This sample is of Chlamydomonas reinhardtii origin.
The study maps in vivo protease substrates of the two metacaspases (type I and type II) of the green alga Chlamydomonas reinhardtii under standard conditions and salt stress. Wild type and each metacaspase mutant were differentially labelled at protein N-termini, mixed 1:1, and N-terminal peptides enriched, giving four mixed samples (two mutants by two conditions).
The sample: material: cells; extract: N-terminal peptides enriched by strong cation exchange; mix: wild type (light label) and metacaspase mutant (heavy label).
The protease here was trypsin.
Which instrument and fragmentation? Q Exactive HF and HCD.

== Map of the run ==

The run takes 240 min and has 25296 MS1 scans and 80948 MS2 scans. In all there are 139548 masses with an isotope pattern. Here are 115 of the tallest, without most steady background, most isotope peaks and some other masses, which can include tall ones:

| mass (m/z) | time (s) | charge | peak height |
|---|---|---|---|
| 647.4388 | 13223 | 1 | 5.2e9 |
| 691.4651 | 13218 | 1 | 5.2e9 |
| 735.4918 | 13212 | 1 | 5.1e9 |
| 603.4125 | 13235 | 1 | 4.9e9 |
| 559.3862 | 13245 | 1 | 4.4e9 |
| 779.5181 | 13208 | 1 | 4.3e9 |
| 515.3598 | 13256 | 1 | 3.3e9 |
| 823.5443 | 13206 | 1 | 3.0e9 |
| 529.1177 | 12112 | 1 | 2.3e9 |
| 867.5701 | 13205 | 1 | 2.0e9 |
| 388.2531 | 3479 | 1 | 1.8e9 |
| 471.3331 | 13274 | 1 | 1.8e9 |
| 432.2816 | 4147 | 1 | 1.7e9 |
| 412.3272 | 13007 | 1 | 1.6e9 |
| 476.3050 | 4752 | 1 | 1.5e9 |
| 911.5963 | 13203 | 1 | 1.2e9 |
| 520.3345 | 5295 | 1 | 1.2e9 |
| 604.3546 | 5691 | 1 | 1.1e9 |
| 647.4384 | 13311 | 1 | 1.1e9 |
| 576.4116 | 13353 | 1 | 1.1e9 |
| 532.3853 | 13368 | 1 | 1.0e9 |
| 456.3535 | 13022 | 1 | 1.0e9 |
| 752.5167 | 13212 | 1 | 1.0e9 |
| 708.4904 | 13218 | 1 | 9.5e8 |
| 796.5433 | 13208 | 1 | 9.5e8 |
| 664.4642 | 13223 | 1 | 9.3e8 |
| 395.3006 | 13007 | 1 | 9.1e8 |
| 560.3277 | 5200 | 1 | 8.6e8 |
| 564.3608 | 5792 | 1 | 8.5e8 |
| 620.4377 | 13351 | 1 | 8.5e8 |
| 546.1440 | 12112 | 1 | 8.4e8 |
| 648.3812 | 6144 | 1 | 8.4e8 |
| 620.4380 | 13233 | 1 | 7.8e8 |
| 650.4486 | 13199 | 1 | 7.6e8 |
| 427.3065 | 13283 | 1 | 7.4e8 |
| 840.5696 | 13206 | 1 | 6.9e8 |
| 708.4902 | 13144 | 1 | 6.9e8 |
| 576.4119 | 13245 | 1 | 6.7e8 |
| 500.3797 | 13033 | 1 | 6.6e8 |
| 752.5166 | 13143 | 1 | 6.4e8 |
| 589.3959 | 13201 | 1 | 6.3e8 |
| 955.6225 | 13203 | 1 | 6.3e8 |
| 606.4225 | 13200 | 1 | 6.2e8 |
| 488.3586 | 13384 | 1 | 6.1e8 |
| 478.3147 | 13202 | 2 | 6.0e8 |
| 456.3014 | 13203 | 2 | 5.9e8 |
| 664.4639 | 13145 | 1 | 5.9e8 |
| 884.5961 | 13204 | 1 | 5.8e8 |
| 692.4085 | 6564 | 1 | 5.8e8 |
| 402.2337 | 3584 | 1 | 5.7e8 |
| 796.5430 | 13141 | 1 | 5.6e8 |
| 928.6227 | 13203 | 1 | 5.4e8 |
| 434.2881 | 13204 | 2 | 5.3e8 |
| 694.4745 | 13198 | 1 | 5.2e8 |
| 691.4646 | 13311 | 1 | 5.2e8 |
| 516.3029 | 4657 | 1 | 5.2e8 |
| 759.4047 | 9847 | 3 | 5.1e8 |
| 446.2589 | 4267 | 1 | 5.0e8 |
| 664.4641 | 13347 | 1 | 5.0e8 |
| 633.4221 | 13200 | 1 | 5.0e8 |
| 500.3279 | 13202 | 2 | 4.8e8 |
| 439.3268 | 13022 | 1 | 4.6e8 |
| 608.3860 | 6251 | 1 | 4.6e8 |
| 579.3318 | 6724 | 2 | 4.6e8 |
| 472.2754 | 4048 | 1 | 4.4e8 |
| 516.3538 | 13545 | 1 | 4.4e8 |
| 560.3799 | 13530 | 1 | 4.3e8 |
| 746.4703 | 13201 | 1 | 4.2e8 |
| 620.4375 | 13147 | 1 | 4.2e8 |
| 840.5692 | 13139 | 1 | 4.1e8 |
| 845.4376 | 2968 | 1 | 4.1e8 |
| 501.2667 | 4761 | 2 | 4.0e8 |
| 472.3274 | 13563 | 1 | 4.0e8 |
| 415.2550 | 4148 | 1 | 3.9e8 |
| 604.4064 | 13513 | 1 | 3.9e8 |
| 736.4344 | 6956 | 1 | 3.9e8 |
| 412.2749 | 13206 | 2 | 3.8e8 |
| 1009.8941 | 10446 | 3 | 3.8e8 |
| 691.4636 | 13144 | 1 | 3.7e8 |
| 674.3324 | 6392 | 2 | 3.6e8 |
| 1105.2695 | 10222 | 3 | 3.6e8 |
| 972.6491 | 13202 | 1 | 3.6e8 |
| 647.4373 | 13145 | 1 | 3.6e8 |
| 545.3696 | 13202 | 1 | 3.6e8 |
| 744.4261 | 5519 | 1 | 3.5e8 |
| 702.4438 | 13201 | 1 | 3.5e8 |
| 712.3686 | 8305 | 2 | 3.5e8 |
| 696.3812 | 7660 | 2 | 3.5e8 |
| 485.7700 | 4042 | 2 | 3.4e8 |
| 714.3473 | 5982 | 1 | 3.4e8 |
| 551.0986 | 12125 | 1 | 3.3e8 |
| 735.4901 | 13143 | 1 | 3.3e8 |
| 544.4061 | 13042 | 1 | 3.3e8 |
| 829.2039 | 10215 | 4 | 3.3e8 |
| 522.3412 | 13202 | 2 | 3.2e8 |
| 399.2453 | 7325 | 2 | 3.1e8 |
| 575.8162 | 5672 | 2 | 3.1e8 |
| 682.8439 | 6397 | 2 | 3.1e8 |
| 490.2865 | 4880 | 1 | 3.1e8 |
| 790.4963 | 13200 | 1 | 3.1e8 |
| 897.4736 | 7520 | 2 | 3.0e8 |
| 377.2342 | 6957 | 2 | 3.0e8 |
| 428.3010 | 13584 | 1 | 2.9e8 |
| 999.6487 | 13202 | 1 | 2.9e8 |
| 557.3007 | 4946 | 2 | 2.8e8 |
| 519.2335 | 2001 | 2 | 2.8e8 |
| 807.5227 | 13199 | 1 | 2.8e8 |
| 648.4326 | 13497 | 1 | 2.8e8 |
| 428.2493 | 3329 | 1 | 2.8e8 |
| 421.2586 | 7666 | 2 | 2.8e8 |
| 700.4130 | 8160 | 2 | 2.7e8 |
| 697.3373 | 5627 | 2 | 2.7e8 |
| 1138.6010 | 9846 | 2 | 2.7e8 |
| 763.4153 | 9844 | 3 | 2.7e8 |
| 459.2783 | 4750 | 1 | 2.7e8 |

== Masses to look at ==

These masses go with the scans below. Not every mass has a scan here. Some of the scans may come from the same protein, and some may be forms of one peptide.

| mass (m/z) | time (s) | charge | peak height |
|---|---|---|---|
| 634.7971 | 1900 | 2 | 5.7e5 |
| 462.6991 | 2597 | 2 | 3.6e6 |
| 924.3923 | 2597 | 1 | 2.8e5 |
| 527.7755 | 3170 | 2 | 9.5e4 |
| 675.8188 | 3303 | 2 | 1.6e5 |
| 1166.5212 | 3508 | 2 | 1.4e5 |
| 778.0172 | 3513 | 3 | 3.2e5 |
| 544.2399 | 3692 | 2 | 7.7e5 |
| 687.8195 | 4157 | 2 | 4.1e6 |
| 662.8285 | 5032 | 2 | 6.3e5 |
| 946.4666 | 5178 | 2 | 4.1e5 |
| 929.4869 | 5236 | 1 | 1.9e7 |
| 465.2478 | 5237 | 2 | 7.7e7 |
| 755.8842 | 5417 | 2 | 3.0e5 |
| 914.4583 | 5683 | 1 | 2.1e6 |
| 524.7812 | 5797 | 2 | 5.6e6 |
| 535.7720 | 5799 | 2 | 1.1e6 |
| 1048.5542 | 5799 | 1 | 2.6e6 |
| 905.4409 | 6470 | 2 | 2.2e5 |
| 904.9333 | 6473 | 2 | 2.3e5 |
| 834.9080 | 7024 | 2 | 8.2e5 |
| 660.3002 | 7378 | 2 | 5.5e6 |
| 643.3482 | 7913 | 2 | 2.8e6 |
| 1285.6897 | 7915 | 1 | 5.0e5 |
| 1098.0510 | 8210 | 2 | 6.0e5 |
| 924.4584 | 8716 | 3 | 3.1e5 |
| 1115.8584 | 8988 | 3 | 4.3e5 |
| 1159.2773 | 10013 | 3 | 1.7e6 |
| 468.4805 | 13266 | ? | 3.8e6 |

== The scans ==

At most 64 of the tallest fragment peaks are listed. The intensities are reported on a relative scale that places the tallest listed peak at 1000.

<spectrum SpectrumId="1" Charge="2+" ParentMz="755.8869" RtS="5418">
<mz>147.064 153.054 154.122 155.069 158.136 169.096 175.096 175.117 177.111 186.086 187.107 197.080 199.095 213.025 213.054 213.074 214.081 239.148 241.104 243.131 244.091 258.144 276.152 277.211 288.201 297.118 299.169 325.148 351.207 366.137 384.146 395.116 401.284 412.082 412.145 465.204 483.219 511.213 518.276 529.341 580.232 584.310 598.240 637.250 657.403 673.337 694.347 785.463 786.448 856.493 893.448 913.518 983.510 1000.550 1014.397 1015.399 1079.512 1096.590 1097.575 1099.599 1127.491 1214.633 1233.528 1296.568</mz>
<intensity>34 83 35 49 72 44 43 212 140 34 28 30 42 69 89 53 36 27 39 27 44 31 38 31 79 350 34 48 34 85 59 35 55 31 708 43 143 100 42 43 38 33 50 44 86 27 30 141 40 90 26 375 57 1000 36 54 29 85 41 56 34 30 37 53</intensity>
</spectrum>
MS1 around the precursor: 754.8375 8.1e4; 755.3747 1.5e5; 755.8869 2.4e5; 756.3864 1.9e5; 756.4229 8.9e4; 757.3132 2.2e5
Candidate peptides:
* [-17.0265]-QGQDVSGAQQQLLR (99%)
Protein: Telomere length regulation protein conserved domain-containing protein (CHLRE_03g186550v5, A0A2K3DY29)
Annotated peaks:
1000.550  y9
412.145  b4
913.518  y8
297.118  b3
175.117  y1
483.219  a5
785.463  y6
511.213  b5
856.493  y7
657.403  y5
288.201  y2
384.146  a4
983.510  y9-NH3
1099.599  y10
401.284  y3
598.240  b6
637.250  b7-H2O
244.091  internal QD
169.096  internal VS-H2O
529.341  y4
580.232  b6-H2O
395.116  b4-NH3
186.086  internal GQ
1214.633  y11
187.107  internal VS

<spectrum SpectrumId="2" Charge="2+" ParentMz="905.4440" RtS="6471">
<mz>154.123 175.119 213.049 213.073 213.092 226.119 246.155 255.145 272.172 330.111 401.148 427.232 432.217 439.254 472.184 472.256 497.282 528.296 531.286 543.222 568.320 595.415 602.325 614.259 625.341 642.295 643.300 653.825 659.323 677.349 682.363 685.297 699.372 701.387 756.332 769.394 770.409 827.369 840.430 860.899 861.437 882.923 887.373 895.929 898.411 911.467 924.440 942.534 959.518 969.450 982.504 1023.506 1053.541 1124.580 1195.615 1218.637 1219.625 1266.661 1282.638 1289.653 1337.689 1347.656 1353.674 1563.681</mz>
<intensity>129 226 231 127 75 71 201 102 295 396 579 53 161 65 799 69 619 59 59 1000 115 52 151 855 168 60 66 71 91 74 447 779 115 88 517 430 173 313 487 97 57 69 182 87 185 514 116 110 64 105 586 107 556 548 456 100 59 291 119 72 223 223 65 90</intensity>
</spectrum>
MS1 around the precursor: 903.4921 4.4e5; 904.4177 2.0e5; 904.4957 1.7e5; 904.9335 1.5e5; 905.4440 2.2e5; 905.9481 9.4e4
Candidate peptides:
* QAMAAAAAAAAAASGGAPQPR (90%)
Protein: SBP-type domain-containing protein (CHLRE_07g325738v5, A0A2K3DJE7)
Annotated peaks:
497.282  y4
982.504  y11
1053.541  y12
1124.580  y13
911.467  y10
840.430  y9
1195.615  y14
682.363  y7
769.394  y8
272.172  y2
1266.661  y15
175.119  y1
1337.689  y16
625.341  y6
568.320  y5
1023.506  b13-H2O
255.145  y2-NH3
226.119  internal GAP

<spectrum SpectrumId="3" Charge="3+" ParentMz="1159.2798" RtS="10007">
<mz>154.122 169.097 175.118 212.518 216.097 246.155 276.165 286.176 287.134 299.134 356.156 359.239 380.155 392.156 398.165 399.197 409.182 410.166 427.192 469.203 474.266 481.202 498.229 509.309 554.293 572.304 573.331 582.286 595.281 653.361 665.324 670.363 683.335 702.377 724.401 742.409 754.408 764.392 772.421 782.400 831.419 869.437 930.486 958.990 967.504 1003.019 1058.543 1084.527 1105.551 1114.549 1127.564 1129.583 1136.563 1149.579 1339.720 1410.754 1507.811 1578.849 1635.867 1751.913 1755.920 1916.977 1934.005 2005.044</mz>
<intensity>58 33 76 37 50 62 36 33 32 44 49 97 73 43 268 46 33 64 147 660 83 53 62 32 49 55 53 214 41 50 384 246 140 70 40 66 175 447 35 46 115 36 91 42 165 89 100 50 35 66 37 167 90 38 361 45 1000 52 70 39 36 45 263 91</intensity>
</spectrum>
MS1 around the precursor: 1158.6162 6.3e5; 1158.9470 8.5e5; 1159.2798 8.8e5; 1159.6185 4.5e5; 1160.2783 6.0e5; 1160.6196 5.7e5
Candidate peptides:
* AQASQ[+0.9840]ALTVSQSKAVAPSNGAPAPLAQVEEVDIAR (30%)
* AQ[+0.9840]ASQALTVSQSKAVAPSNGAPAPLAQVEEVDIAR (30%)
* AQASQALTVSQSKAVAPSNGAPAPLAQVEEVDIAR via the M+1 peak (30%)
Deamidation and a 13C precursor both add about 1 Da.
Protein: Low-CO2 inducible protein LCIC (LciC, Q75NZ1)
Annotated peaks, assuming the first:
1507.811  y14
469.203  b5-H2O
1339.720  y12
1934.005  y19
670.363  y12²⁺
754.408  y14²⁺
1129.583  y10
967.504  y19²⁺
427.192  internal PSNGA
831.419  y7
1058.543  y9
359.239  y3
930.486  y8
2005.044  y20
1003.019  y20²⁺
474.266  y4
175.118  y1
702.377  y6
1635.867  y16
246.155  y2
573.331  y5
1578.849  y15
216.097  internal SQ
356.156  internal PSNG
1916.977  y19-NH3
1410.754  y13
299.134  internal PSN
958.990  y19-NH3²⁺
286.176  internal ALT
169.097  internal AP
287.134  internal QAS
509.309  internal PLAQV

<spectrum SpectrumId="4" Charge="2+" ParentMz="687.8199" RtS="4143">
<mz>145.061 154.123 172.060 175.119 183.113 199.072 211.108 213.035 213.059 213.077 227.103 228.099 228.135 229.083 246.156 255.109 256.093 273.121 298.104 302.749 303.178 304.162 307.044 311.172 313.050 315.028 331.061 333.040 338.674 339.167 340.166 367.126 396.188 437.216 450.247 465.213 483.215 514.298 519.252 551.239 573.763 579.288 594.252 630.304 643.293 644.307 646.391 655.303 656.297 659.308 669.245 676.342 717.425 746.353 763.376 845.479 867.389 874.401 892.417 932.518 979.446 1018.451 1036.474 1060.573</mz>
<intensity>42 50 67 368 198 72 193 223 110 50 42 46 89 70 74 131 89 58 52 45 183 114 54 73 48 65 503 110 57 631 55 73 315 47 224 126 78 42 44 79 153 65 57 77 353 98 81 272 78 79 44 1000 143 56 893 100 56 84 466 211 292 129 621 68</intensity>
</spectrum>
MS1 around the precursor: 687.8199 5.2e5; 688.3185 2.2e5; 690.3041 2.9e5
Candidate peptides:
* [-17.0265]-QVQGSESPEFQR (99%)
Protein: Gelsolin-like domain-containing protein (CHLRE_12g555550v5, A0A2K3D5U6)
Annotated peaks:
676.342  y5
763.376  y6
339.167  b3
1036.474  y9
892.417  y7
175.119  y1
396.188  b4
979.446  y8
450.247  y3
183.113  a2
211.108  b2
303.178  y2
573.763  y10-H2O²⁺
255.109  internal QGS-H2O
465.213  b5-H2O
228.135  internal VQ
874.401  y7-H2O
311.172  a3
579.288  y4
273.121  internal QGS
594.252  b6-H2O
746.353  y6-NH3
145.061  internal GS
227.103  internal PE

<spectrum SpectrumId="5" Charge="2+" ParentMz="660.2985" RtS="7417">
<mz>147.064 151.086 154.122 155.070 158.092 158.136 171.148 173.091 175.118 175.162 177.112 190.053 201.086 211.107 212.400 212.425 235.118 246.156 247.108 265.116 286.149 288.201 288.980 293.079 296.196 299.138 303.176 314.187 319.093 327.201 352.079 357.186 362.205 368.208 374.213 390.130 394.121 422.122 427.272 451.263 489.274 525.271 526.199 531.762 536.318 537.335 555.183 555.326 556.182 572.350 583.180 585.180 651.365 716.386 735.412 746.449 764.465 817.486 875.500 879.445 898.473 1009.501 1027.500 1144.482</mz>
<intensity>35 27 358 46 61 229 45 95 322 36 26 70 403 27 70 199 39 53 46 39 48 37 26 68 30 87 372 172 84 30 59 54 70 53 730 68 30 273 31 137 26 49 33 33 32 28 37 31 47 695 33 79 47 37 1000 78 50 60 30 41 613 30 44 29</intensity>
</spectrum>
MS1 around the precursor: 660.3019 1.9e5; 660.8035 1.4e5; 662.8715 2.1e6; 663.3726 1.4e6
Candidate peptides: unassigned

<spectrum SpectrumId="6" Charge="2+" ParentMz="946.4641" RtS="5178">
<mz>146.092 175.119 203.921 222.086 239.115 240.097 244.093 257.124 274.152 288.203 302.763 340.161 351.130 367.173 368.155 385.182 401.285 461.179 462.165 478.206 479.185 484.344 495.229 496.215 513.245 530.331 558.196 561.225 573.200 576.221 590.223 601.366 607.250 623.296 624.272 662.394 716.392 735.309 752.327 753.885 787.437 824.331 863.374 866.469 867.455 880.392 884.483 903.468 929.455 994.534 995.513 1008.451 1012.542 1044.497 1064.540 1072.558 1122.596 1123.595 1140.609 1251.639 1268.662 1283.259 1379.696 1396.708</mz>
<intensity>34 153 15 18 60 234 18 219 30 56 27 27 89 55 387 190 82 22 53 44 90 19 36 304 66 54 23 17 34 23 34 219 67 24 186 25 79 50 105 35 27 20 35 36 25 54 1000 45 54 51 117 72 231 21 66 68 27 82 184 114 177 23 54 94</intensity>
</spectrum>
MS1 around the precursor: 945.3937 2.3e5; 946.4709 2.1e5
Candidate peptides:
* [-17.0265]-QQQQQQQQPADAELLR (99%)
Protein: Guanylate cyclase domain-containing protein (CHLRE_04g223350v5, A0A2K3DUF6)
Annotated peaks:
884.483  y8
368.155  b3
496.215  b4
240.097  b2
1012.542  y9
257.124  internal QQ
601.366  y5
385.182  internal QQQ
624.272  b5
1140.609  y10
1268.662  y11
175.119  y1
995.513  y9-NH3
1251.639  y11-NH3
752.327  b6
1396.708  y12
479.185  b4-NH3
351.130  b3-NH3
401.285  y3
716.392  y6
1008.451  b8
607.250  b5-NH3
513.245  internal QQQQ
288.203  y2
530.331  y4
880.392  b7
1379.696  y12-NH3
994.534  y9-H2O
735.309  b6-NH3
478.206  b4-H2O
866.469  y8-H2O
863.374  b7-NH3
753.885  y13-H2O²⁺
787.437  y7
1122.596  y10-H2O
340.161  a3
867.455  y8-NH3
222.086  b2-H2O

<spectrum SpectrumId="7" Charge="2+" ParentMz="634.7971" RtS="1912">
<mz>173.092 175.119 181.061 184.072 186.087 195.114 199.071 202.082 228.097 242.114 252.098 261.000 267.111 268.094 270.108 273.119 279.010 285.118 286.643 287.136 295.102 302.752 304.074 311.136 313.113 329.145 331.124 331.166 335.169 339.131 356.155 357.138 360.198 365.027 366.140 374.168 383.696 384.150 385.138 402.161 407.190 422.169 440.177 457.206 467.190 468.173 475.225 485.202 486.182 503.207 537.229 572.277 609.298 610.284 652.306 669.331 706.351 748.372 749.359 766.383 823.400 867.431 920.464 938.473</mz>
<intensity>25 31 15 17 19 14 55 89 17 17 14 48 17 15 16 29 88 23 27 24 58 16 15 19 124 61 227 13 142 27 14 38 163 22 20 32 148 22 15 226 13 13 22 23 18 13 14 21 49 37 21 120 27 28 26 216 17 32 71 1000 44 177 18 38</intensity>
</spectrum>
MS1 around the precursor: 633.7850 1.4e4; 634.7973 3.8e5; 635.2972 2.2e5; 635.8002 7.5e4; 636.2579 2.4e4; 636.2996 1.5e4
Candidate peptides:
* [+42.0106]-SSNATPPPDANR (99%)
Protein: 4-hydroxy-4-methyl-2-oxoglutarate aldolase (CHLRE_13g578150v5, A0A2K3D0A3)
Annotated peaks:
766.383  y7
331.124  b3
402.161  b4
669.331  y6
867.431  y8
360.198  y3
383.696  y7²⁺
335.169  y6²⁺
313.113  b3-H2O
572.277  y5
202.082  internal SN
749.359  y7-NH3
199.071  b2-H2O
486.182  b5-NH3
938.473  y9
503.207  b5
374.168  a4
748.372  y7-H2O
175.119  y1
273.119  internal SNA
652.306  y6-NH3
173.092  internal AT
287.136  internal NAT
384.150  b4-H2O
485.202  b5-H2O
186.087  internal NA
920.464  y9-H2O
184.072  internal SN-H2O
385.138  b4-NH3
195.114  internal PP
475.225  y4
407.190  internal PPPD

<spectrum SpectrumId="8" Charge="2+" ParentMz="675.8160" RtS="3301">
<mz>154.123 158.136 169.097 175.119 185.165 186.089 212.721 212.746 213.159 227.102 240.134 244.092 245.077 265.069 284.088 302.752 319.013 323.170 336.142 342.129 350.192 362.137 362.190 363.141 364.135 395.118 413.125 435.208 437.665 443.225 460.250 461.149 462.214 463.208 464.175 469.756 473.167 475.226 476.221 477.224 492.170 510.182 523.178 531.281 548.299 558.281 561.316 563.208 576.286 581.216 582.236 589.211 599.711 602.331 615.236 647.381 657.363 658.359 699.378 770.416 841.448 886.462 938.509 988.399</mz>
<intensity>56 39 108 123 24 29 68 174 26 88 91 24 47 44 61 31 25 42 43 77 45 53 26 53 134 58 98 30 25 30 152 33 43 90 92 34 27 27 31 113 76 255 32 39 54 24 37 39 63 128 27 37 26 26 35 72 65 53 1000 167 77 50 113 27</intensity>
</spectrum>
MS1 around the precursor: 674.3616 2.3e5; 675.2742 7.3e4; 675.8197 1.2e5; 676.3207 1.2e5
Candidate peptides:
* [-17.0265]-QGDEPAAPAAPSTR (99%)
Protein: Tubulin/FtsZ GTPase domain-containing protein (CHLRE_02g105550v5, A0A2K3E2K7)
Annotated peaks:
699.378  y7
510.182  b5
770.416  y8
460.250  y4
581.216  b6
175.119  y1
938.509  y10
169.097  internal PA
413.125  b4
240.134  internal PAA
227.102  internal EP
841.448  y9
342.129  internal DEP
492.170  b5-H2O
284.088  b3
395.118  b4-H2O
245.077  internal DE
350.192  y7²⁺
531.281  y5
563.208  b6-H2O
469.756  y10²⁺
443.225  y4-NH3
602.331  y6

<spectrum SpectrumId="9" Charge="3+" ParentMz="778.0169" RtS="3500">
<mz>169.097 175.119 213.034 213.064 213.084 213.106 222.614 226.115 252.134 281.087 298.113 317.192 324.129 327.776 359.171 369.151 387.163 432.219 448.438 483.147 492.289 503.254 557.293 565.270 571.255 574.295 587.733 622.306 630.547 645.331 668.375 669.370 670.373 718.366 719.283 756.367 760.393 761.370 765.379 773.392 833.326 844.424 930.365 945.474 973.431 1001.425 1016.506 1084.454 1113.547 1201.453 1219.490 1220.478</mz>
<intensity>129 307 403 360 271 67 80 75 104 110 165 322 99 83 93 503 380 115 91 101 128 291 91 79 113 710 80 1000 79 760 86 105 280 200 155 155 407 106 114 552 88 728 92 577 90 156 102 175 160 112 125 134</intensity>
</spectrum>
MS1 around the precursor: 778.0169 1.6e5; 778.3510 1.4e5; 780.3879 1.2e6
Candidate peptides:
* SGGGGAPSSSGTSDGGPATAQAAADAAR (90%)
Protein: Cytochrome P450 (CHLRE_08g384000v5, A0A2K3DI95)
Annotated peaks:
645.331  y7
844.424  y9
574.295  y6
945.474  y10
773.392  y8
369.151  b6-H2O
387.163  b6
317.192  y3
175.119  y1
503.254  y5
298.113  b5-H2O
1113.547  y12
756.367  y8-NH3
169.097  internal AP
1219.490  b16
432.219  y4
571.255  b8
1201.453  b16-H2O
252.134  y5²⁺
1016.506  y11
557.293  y12²⁺
973.431  y22²⁺

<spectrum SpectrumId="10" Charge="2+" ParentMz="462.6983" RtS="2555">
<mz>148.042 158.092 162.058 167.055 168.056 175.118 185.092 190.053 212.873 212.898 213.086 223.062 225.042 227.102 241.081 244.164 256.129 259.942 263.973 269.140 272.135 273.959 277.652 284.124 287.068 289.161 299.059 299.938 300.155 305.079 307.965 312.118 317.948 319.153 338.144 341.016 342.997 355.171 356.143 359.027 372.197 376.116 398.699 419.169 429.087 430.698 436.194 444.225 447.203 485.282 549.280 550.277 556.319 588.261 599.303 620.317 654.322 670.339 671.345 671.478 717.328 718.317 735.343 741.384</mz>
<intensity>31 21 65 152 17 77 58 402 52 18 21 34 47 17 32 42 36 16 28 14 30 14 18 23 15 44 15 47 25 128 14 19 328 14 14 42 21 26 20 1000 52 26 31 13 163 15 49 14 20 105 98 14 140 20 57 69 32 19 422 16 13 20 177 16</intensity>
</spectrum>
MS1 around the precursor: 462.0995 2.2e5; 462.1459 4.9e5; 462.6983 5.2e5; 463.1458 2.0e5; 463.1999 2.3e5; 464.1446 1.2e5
Candidate peptides:
* [+42.0106]-M[+15.9949]DALM[+15.9949]NR (99%)
Protein: Defective in cullin neddylation protein (CHLRE_12g487400v5, A0A2K3D2D4)
Annotated peaks:
671.345  y6-CH4SO
190.053  b1
735.343  y6
556.319  y5-CH4SO
305.079  b2
485.282  y4-CH4SO
549.280  y4
175.118  y1
620.317  y5
162.058  a1
372.197  y3-CH4SO
436.194  y3
289.161  y2
241.081  b2-CH4SO
272.135  y2-NH3
376.116  b3
300.155  internal DAL
158.092  y1-NH3
718.317  y6-NH3
312.118  b3-CH4SO
287.068  b2-H2O
430.698  precursor-CH4SO²⁺
419.169  y3-NH3
717.328  y6-H2O

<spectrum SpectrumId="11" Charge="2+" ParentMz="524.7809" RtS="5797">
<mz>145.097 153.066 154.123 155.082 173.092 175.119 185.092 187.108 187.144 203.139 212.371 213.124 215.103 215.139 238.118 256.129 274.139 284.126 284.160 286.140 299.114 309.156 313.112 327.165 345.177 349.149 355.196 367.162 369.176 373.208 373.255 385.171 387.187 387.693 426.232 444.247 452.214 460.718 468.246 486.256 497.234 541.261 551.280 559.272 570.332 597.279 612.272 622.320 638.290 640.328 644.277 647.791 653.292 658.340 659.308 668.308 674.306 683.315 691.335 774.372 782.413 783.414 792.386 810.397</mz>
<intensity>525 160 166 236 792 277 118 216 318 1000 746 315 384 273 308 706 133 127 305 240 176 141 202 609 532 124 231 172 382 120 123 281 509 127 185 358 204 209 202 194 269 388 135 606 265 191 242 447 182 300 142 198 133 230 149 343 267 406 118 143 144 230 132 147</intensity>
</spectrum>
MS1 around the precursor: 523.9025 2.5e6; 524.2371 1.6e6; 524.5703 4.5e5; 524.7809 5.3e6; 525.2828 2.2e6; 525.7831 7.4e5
Candidate peptides:
* ATTAVDVSTLA (99%)
Protein: Translation initiation factor IF-2, chloroplastic (CHLRE_07g341850v5, A0A2K3DKN2)
Annotated peaks:
203.139  y2
173.092  b2
256.129  b3-H2O
327.165  b4-H2O
559.272  b6
345.177  b4
145.097  a2
387.187  internal TAVD
541.261  b6-H2O
444.247  b5
640.328  b7-H2O
286.140  internal AVD
155.082  b2-H2O
658.340  b7
426.232  b5-H2O
274.139  b3
373.208  y4-H2O

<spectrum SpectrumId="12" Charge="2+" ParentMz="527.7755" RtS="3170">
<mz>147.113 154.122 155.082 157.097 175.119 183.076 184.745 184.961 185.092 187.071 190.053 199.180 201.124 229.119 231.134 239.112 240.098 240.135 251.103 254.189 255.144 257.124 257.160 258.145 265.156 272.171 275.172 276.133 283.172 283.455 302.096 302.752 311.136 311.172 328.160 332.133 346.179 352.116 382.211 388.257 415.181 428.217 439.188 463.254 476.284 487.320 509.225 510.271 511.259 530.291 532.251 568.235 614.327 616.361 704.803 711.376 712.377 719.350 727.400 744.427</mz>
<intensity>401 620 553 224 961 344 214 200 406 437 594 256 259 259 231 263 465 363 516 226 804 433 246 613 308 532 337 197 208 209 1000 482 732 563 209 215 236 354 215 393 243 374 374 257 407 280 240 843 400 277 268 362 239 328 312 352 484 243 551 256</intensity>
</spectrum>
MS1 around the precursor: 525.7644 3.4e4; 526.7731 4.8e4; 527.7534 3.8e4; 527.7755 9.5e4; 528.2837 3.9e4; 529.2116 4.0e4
Candidate peptides:
* [-17.0265]-QAQQEVLQK (99%)
Protein: MI domain-containing protein (CHLRE_12g529950v5, A0A2K3D4R1)
Annotated peaks:
311.136  b3
258.145  y2-NH3
155.082  a2
727.400  y6-NH3
147.113  y1
388.257  y3
439.188  b4
568.235  b5
183.076  b2
275.172  y2
616.361  y5
487.320  y4
463.254  y8-H2O²⁺
744.427  y6
257.160  y2-H2O
328.160  internal AQQ

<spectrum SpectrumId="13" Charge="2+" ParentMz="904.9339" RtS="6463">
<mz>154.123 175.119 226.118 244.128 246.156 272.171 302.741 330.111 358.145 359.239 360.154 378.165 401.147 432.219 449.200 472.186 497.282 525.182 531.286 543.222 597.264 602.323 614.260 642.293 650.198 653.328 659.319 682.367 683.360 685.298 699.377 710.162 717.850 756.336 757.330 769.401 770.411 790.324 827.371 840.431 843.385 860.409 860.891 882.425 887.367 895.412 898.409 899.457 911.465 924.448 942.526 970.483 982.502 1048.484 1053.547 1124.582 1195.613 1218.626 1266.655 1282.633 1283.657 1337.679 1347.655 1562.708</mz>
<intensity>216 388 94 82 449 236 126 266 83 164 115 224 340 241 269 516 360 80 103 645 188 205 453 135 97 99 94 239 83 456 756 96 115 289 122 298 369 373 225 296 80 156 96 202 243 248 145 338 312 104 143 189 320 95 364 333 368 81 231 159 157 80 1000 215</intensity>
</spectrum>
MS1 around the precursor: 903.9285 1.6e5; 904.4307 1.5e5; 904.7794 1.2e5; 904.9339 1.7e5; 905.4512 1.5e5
Relative to scan 2, the neutral mass is about 1.02 Da lighter. Shared peaks include that scan's y9, y10, y11, y12, y13, y14, y15 and y16.
Candidate peptides:
* [-17.0265]-QAM[+15.9949]AAAAAAAAAASGGAPQPR (99%)
Protein: SBP-type domain-containing protein (CHLRE_07g325738v5, A0A2K3DJE7)
Annotated peaks:
543.222  b6
472.186  b5
685.298  b8
614.260  b7
175.119  y1
1195.613  y14
1053.547  y12
497.282  y4
401.147  b4
1124.582  y13
982.502  y11
911.465  y10
769.401  y8
840.431  y9
756.336  b9
330.111  b3
682.367  y7
272.171  y2
1266.655  y15
827.371  b10
898.409  b11
226.118  internal PQ
1337.679  y16

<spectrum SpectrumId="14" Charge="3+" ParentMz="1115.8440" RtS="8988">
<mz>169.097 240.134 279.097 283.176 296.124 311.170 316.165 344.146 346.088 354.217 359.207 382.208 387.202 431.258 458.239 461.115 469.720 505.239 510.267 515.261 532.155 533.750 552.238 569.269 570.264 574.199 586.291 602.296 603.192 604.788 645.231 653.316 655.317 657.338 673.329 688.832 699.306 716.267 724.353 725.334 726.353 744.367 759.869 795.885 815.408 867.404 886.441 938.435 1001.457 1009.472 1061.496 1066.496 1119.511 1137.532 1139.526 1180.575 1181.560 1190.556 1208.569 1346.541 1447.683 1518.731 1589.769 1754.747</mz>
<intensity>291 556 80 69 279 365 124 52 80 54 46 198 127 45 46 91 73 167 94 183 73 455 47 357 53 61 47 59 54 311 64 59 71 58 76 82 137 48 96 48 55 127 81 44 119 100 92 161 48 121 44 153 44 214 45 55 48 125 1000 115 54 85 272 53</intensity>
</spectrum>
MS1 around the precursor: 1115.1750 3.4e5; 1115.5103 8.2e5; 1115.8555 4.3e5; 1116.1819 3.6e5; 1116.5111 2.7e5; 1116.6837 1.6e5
Candidate peptides:
* FPDGPGGAPAAAGAAPAAAAPAFAQSAAAADDDDLYN via the M+2 peak (85%)
Protein: Uncharacterized protein (CHLRE_06g269950v5, A8HW56)
Annotated peaks:
1208.569  b15
240.134  internal APA
311.170  internal APAA
296.124  y2
1589.769  b20
1137.532  b14
382.208  internal PAAAA
515.261  internal PAFAQ
938.435  b11
1066.496  b13
699.306  b8
387.202  internal APAF
1190.556  b15-H2O
316.165  internal PAF
1009.472  b12
867.404  b10
461.115  internal DDDD
1518.731  b19
279.097  y2-NH3
346.088  internal DDD
602.296  internal PAFAQS
1180.575  a15
1447.683  b18
1754.747  y17
344.146  internal DDL
1119.511  b14-H2O

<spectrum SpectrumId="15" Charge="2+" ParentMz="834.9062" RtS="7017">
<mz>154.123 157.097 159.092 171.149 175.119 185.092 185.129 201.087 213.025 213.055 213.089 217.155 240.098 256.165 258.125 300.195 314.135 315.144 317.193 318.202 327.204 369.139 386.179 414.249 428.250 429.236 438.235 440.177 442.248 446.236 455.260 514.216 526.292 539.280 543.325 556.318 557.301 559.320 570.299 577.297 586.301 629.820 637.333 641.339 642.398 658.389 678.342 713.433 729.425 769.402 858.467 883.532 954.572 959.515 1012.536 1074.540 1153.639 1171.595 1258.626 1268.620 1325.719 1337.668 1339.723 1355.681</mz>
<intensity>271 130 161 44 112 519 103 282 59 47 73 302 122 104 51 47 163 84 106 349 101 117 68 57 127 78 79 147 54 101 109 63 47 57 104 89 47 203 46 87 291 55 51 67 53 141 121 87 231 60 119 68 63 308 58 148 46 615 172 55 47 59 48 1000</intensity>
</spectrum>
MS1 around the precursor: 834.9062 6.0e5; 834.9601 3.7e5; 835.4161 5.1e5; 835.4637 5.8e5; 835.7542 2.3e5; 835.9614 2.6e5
Candidate peptides:
* [+42.0106]-AAEPSPDTEAVLEAAR (99%)
Protein: Uncharacterized protein (CHLRE_08g359650v5, A0A2K3DGD0)
Annotated peaks:
1355.681  y13
1171.595  y11
185.092  b2
959.515  y9
586.301  y11²⁺
201.087  internal AE
729.425  y7
559.320  y5
1258.626  y12
314.135  b3
1074.540  y10
658.389  y6
157.097  a2
678.342  y13²⁺
858.467  y8
175.119  y1
317.193  y3
446.236  y4
577.297  y11-H2O²⁺
514.216  internal PDTEA
1337.668  y13-H2O
629.820  y12²⁺

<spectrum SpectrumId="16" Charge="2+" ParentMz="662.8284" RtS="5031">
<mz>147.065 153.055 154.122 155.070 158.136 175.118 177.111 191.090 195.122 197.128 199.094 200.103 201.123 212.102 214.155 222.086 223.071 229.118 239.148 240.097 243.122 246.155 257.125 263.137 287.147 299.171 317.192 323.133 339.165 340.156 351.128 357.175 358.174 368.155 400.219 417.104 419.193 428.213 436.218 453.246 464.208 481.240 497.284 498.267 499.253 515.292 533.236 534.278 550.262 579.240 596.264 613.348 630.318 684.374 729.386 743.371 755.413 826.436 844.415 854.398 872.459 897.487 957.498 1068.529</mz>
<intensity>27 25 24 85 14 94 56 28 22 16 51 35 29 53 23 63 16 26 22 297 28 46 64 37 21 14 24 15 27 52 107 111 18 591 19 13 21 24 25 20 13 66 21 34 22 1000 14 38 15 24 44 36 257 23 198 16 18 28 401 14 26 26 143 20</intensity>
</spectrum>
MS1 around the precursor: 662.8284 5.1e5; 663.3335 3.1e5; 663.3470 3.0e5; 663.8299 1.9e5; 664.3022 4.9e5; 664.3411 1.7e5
Candidate peptides:
* [-17.0265]-QQQLDVDPTAAR (99%)
Protein: Vps72/YL1 C-terminal domain-containing protein (CHLRE_17g728200v5, A0A2K3CQS8)
Annotated peaks:
515.292  y5
368.155  b3
844.415  y8
240.097  b2
630.318  y6
729.386  y7
957.498  y9
357.175  internal QLD
351.128  b3-NH3
175.118  y1
481.240  b4
257.125  internal QQ
222.086  b2-H2O
212.102  a2
246.155  y2
596.264  b5
534.278  y10-H2O²⁺
498.267  y5-NH3
201.123  internal LD-CO
229.118  internal LD
317.192  y3
579.240  b5-NH3
497.284  y5-H2O
453.246  a4
1068.529  y10-NH3
223.071  b2-NH3
464.208  b4-NH3

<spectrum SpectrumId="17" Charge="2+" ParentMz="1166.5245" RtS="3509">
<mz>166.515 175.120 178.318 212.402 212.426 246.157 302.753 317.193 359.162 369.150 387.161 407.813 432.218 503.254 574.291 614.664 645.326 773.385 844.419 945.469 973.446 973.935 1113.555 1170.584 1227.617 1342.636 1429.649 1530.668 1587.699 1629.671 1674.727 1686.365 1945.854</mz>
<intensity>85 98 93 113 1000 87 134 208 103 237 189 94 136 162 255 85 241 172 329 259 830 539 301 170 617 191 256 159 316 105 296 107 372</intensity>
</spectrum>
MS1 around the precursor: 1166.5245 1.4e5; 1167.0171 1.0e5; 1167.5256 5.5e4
The same neutral mass as scan 9, at another charge and at about the same time. The peaks in common include that scan's y5, y6, y7, y8, y9, y10, y12 and y22²⁺.
Candidate peptides:
* SGGGGAPSSSGTSDGGPATAQAAADAAR (99%)
Protein: Cytochrome P450 (CHLRE_08g384000v5, A0A2K3DI95)
Annotated peaks:
973.446  y22²⁺
1227.617  y14
1945.854  y22
844.419  y9
1587.699  y18
1113.555  y12
1674.727  y19
945.469  y10
1429.649  y16
574.291  y6
645.326  y7
369.150  b6-H2O
317.193  y3
1342.636  y15
387.161  b6
773.385  y8
1170.584  y13
503.254  y5
432.218  y4
175.120  y1
246.157  y2

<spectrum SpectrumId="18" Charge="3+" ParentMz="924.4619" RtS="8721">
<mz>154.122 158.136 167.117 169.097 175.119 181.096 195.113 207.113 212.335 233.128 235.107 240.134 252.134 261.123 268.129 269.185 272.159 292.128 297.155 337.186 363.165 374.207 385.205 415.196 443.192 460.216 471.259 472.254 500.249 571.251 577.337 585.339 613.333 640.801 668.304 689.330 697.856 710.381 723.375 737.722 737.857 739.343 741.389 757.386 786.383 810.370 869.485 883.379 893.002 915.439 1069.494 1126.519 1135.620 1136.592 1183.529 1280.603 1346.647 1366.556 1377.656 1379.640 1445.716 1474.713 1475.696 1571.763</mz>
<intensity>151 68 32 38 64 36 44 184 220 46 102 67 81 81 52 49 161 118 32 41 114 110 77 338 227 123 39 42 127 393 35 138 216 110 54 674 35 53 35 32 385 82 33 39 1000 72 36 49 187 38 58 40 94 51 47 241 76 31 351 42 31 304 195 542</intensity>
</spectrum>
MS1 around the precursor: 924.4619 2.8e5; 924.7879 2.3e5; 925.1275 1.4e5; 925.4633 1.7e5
Candidate peptides:
* QPAYQPAAPYLPPPPGGPGSYGAGYAAR (90%)
Protein: Uncharacterized protein (CHLRE_07g313450v5, A0A2K3DII2)
Annotated peaks:
786.383  y17²⁺
689.330  y15²⁺
1571.763  y17
571.251  b5-NH3
737.857  y16²⁺
1377.656  y15
1474.713  y16
1280.603  y14
443.192  b4-NH3
613.333  internal PAAPYL
207.113  internal AY-CO
500.249  internal PAAPY
460.216  b4
292.128  internal YQ
363.165  internal AYQ
374.207  internal PYL
640.801  y14²⁺
235.107  internal AY
739.343  b7-NH3
261.123  internal PY
252.134  internal PPG
810.370  b8-NH3
240.134  internal PAA
175.119  y1
1069.494  y11
668.304  b6-NH3
233.128  internal PY-CO
195.113  internal PP
337.186  internal PAAP
1126.519  y12
471.259  internal PYLP
915.439  y9
169.097  internal PA
297.155  b3
167.117  internal PP-CO

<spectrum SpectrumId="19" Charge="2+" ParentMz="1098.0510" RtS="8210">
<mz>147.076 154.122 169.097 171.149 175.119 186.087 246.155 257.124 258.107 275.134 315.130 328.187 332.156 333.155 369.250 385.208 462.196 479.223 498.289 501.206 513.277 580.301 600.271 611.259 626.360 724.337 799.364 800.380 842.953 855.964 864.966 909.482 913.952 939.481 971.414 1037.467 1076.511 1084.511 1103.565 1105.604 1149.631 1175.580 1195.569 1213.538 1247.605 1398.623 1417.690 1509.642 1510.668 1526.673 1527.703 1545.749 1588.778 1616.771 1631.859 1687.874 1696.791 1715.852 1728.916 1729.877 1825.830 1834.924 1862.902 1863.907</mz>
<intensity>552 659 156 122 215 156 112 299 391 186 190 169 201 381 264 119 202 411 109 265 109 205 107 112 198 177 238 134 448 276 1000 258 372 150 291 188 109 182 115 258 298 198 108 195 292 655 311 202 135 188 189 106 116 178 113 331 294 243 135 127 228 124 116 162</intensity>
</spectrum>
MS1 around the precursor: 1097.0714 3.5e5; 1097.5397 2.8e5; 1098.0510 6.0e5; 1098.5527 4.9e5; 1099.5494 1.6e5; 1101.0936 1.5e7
Candidate peptides:
* ISPAPPGAGTVPIPTDLPTS[+79.9663]AR (70%)
* ISPAPPGAGTVPIPTDLPT[+79.9663]SAR (20%)
Positional isomers that this scan does not fully resolve.
Protein: Uncharacterized protein (CHLRE_07g339050v5, A8ITH3)
Annotated peaks, assuming the first:
864.966  y18-H3PO4²⁺
913.952  y18²⁺
1149.631  y11-H3PO4
1247.605  y11
175.119  y1
626.360  y6-H3PO4
1037.467  y9
724.337  y6
186.087  internal GAG
939.481  y9-H3PO4
1728.916  y18-H3PO4
1729.877  y17
1631.859  y17-H3PO4
246.155  y2
611.259  y5
513.277  y5-H3PO4

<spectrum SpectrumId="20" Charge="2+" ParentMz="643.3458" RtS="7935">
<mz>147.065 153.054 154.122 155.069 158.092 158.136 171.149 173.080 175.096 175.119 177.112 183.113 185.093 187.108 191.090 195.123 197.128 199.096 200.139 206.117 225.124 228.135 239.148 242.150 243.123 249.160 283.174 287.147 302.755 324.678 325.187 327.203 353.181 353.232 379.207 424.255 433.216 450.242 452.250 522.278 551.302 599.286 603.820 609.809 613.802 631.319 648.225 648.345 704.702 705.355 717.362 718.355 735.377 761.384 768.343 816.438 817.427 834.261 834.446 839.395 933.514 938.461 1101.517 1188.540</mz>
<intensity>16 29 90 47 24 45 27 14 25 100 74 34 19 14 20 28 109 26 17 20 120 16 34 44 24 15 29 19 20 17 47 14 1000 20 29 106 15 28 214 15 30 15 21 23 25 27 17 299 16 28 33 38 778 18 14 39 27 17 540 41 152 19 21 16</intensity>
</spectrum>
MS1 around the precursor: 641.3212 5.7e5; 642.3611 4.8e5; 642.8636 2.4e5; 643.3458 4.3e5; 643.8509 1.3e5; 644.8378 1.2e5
Candidate peptides:
* [-17.0265]-QIQVVSPTAGFR (99%)
Protein: 4-hydroxy-4-methyl-2-oxoglutarate aldolase (CHLRE_13g578150v5, A0A2K3D0A3)
Annotated peaks:
353.181  b3
735.377  y7
834.446  y8
648.345  y6
452.250  b4
933.514  y9
225.124  b2
197.128  a2
424.255  a4
175.119  y1
325.187  a3
242.150  internal IQ
816.438  y8-H2O
718.355  y7-NH3
717.362  y7-H2O
379.207  y3
450.242  y4
631.319  y6-NH3
158.092  y1-NH3
185.093  internal SP
324.678  y6²⁺
200.139  internal QV-CO
228.135  internal QV
433.216  y4-NH3
187.108  internal VS
327.203  internal QVV

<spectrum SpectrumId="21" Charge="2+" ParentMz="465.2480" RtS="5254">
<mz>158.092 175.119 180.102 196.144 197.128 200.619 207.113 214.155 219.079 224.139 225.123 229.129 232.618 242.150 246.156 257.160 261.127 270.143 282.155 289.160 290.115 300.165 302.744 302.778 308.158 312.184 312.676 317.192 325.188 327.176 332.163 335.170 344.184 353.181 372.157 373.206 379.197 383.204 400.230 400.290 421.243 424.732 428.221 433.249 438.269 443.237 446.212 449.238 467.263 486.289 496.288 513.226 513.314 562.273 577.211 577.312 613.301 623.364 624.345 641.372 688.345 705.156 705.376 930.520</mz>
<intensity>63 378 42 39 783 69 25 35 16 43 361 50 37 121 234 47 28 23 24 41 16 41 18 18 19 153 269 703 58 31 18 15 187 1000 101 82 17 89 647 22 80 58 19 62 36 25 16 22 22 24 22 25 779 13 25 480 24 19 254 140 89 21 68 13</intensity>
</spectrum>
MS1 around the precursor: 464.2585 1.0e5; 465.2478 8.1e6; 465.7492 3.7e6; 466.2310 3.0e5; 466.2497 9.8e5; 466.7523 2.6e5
Candidate peptides:
* [-17.0265]-QLQLM[+15.9949]AAR (99%)
Protein: Low-CO2 inducible protein LCIC (LciC, Q75NZ1)
Annotated peaks:
353.181  b3
197.128  a2
513.314  y5-CH4SO
317.192  y3
400.230  y4-CH4SO
577.312  y5
175.119  y1
225.123  b2
246.156  y2
641.372  y6-CH4SO
242.150  internal LQ
688.345  y6-NH3
200.619  y4-CH4SO²⁺
705.376  y6
158.092  y1-NH3
433.249  precursor-CH4SO²⁺
325.188  a3
229.129  y2-NH3
257.160  y5-CH4SO²⁺
300.165  y3-NH3
289.160  y5²⁺
232.618  y4²⁺
214.155  internal LQ-CO
261.127  internal LM[+15.9949]
207.113  b2-H2O
613.301  b5
449.238  b4-NH3
332.163  internal LM[+15.9949]A
219.079  internal M[+15.9949]A
290.115  internal M[+15.9949]AA
335.170  b3-H2O

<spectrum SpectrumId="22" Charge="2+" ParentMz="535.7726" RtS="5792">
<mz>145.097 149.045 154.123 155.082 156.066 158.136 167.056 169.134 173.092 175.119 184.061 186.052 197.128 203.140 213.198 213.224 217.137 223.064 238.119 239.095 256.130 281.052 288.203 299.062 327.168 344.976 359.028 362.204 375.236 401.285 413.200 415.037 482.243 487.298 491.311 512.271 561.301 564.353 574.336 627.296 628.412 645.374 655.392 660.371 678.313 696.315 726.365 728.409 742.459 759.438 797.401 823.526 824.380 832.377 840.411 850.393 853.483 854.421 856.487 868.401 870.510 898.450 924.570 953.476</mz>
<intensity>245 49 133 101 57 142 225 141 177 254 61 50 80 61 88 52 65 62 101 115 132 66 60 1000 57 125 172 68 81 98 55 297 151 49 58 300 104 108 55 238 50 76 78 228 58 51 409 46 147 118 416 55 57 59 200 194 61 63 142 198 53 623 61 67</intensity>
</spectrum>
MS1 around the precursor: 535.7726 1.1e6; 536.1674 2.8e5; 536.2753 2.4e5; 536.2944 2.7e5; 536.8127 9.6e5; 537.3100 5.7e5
Candidate peptides: no peptide assigned

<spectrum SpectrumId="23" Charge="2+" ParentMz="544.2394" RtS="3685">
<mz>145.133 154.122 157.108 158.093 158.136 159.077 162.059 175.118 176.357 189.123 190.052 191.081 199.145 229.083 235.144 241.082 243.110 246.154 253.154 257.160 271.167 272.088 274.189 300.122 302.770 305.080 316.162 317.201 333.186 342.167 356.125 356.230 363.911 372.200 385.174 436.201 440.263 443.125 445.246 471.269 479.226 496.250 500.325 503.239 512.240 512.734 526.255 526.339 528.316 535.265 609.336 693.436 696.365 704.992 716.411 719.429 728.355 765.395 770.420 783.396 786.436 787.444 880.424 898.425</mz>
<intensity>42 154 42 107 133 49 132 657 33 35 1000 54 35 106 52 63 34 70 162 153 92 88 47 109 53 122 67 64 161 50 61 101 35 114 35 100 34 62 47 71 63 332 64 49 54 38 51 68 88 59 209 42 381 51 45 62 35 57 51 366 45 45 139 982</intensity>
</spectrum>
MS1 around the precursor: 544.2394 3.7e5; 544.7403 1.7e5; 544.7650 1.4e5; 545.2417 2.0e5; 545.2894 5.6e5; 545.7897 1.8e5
Candidate peptides:
* [+42.0106]-M[+15.9949]DSSLYSAR (99%)
Protein: RAVE complex protein Rav1 C-terminal domain-containing protein (CHLRE_04g223000v5, A0A2K3DUF9)
Annotated peaks:
190.052  b1
898.425  y8
175.118  y1
696.365  y6
783.396  y7
496.250  y4
609.336  y5
333.186  y3
162.059  a1
305.080  b2
158.093  y1-NH3
246.154  y2
316.162  y3-NH3
241.082  b2-CH4SO
479.226  y4-NH3
512.240  precursor-CH4SO²⁺
159.077  internal SA
157.108  y1-H2O

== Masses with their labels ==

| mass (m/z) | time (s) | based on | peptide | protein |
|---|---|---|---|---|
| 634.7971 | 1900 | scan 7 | [+42.0106]-SSNATPPPDANR | 4-hydroxy-4-methyl-2-oxoglutarate aldolase (A0A2K3D0A3) |
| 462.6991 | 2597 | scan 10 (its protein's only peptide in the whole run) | [+42.0106]-M[+15.9949]DALM[+15.9949]NR | Defective in cullin neddylation protein (A0A2K3D2D4) (rests on one peptide) |
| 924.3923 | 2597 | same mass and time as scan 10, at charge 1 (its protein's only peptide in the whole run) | [+42.0106]-M[+15.9949]DALM[+15.9949]NR | Defective in cullin neddylation protein (A0A2K3D2D4) (rests on one peptide) |
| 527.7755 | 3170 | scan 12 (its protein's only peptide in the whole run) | [-17.0265]-QAQQEVLQK | MI domain-containing protein (A0A2K3D4R1) (rests on one peptide) |
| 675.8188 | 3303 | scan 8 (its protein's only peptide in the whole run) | [-17.0265]-QGDEPAAPAAPSTR | Tubulin/FtsZ GTPase domain-containing protein (A0A2K3E2K7) (rests on one peptide) |
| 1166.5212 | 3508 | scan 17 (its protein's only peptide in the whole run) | SGGGGAPSSSGTSDGGPATAQAAADAAR | Cytochrome P450 (A0A2K3DI95) (rests on one peptide) |
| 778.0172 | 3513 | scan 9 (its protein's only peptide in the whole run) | SGGGGAPSSSGTSDGGPATAQAAADAAR | Cytochrome P450 (A0A2K3DI95) (rests on one peptide) |
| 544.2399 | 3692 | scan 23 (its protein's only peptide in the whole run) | [+42.0106]-M[+15.9949]DSSLYSAR | RAVE complex protein Rav1 C-terminal domain-containing protein (A0A2K3DUF9) (rests on one peptide) |
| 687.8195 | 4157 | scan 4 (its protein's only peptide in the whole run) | [-17.0265]-QVQGSESPEFQR | Gelsolin-like domain-containing protein (A0A2K3D5U6) (rests on one peptide) |
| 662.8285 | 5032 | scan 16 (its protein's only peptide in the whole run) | [-17.0265]-QQQLDVDPTAAR | Vps72/YL1 C-terminal domain-containing protein (A0A2K3CQS8) (rests on one peptide) |
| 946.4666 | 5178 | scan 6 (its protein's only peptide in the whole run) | [-17.0265]-QQQQQQQQPADAELLR | Guanylate cyclase domain-containing protein (A0A2K3DUF6) (rests on one peptide) |
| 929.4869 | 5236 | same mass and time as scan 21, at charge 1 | [-17.0265]-QLQLM[+15.9949]AAR | LciC |
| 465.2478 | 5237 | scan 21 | [-17.0265]-QLQLM[+15.9949]AAR | LciC |
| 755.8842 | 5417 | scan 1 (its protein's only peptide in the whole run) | [-17.0265]-QGQDVSGAQQQLLR | Telomere length regulation protein conserved domain-containing protein (A0A2K3DY29) (rests on one peptide) |
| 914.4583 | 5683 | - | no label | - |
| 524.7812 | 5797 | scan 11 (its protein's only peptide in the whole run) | ATTAVDVSTLA | Translation initiation factor IF-2, chloroplastic (A0A2K3DKN2) (rests on one peptide) |
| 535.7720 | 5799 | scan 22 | no label | - |
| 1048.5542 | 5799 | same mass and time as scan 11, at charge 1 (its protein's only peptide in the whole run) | ATTAVDVSTLA | Translation initiation factor IF-2, chloroplastic (A0A2K3DKN2) (rests on one peptide) |
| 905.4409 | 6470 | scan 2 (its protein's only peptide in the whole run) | QAMAAAAAAAAAASGGAPQPR | SBP-type domain-containing protein (A0A2K3DJE7) (rests on one peptide) |
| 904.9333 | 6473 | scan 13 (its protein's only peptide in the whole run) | [-17.0265]-QAM[+15.9949]AAAAAAAAAASGGAPQPR | SBP-type domain-containing protein (A0A2K3DJE7) (rests on one peptide) |
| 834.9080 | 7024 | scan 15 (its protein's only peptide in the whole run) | [+42.0106]-AAEPSPDTEAVLEAAR | Uncharacterized protein (A0A2K3DGD0) (rests on one peptide) |
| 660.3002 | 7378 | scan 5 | no label | - |
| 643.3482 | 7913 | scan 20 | [-17.0265]-QIQVVSPTAGFR | 4-hydroxy-4-methyl-2-oxoglutarate aldolase (A0A2K3D0A3) |
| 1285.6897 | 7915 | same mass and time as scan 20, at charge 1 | [-17.0265]-QIQVVSPTAGFR | 4-hydroxy-4-methyl-2-oxoglutarate aldolase (A0A2K3D0A3) |
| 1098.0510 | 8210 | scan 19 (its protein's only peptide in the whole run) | ISPAPPGAGTVPIPTDLPTS[+79.9663]AR (site uncertain) | Uncharacterized protein (A8ITH3) (rests on one peptide) |
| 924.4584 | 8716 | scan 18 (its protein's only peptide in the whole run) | QPAYQPAAPYLPPPPGGPGSYGAGYAAR | Uncharacterized protein (A0A2K3DII2) (rests on one peptide) |
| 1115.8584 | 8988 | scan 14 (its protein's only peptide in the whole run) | FPDGPGGAPAAAGAAPAAAAPAFAQSAAAADDDDLYN via the M+2 peak | Uncharacterized protein (A8HW56) (rests on one peptide) |
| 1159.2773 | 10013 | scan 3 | AQASQ[+0.9840]ALTVSQSKAVAPSNGAPAPLAQVEEVDIAR (uncertain) | LciC |
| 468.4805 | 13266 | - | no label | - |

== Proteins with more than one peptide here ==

- Scans 3 and 21: 2 peptides of Low-CO2 inducible protein LCIC (LciC, Q75NZ1). These scans cover residues 38-72 and 342-349 of its 443 residues.
- Scans 7 and 20: 2 peptides of 4-hydroxy-4-methyl-2-oxoglutarate aldolase (CHLRE_13g578150v5, A0A2K3D0A3). These scans cover residues 2-13 and 35-46 of its 182 residues.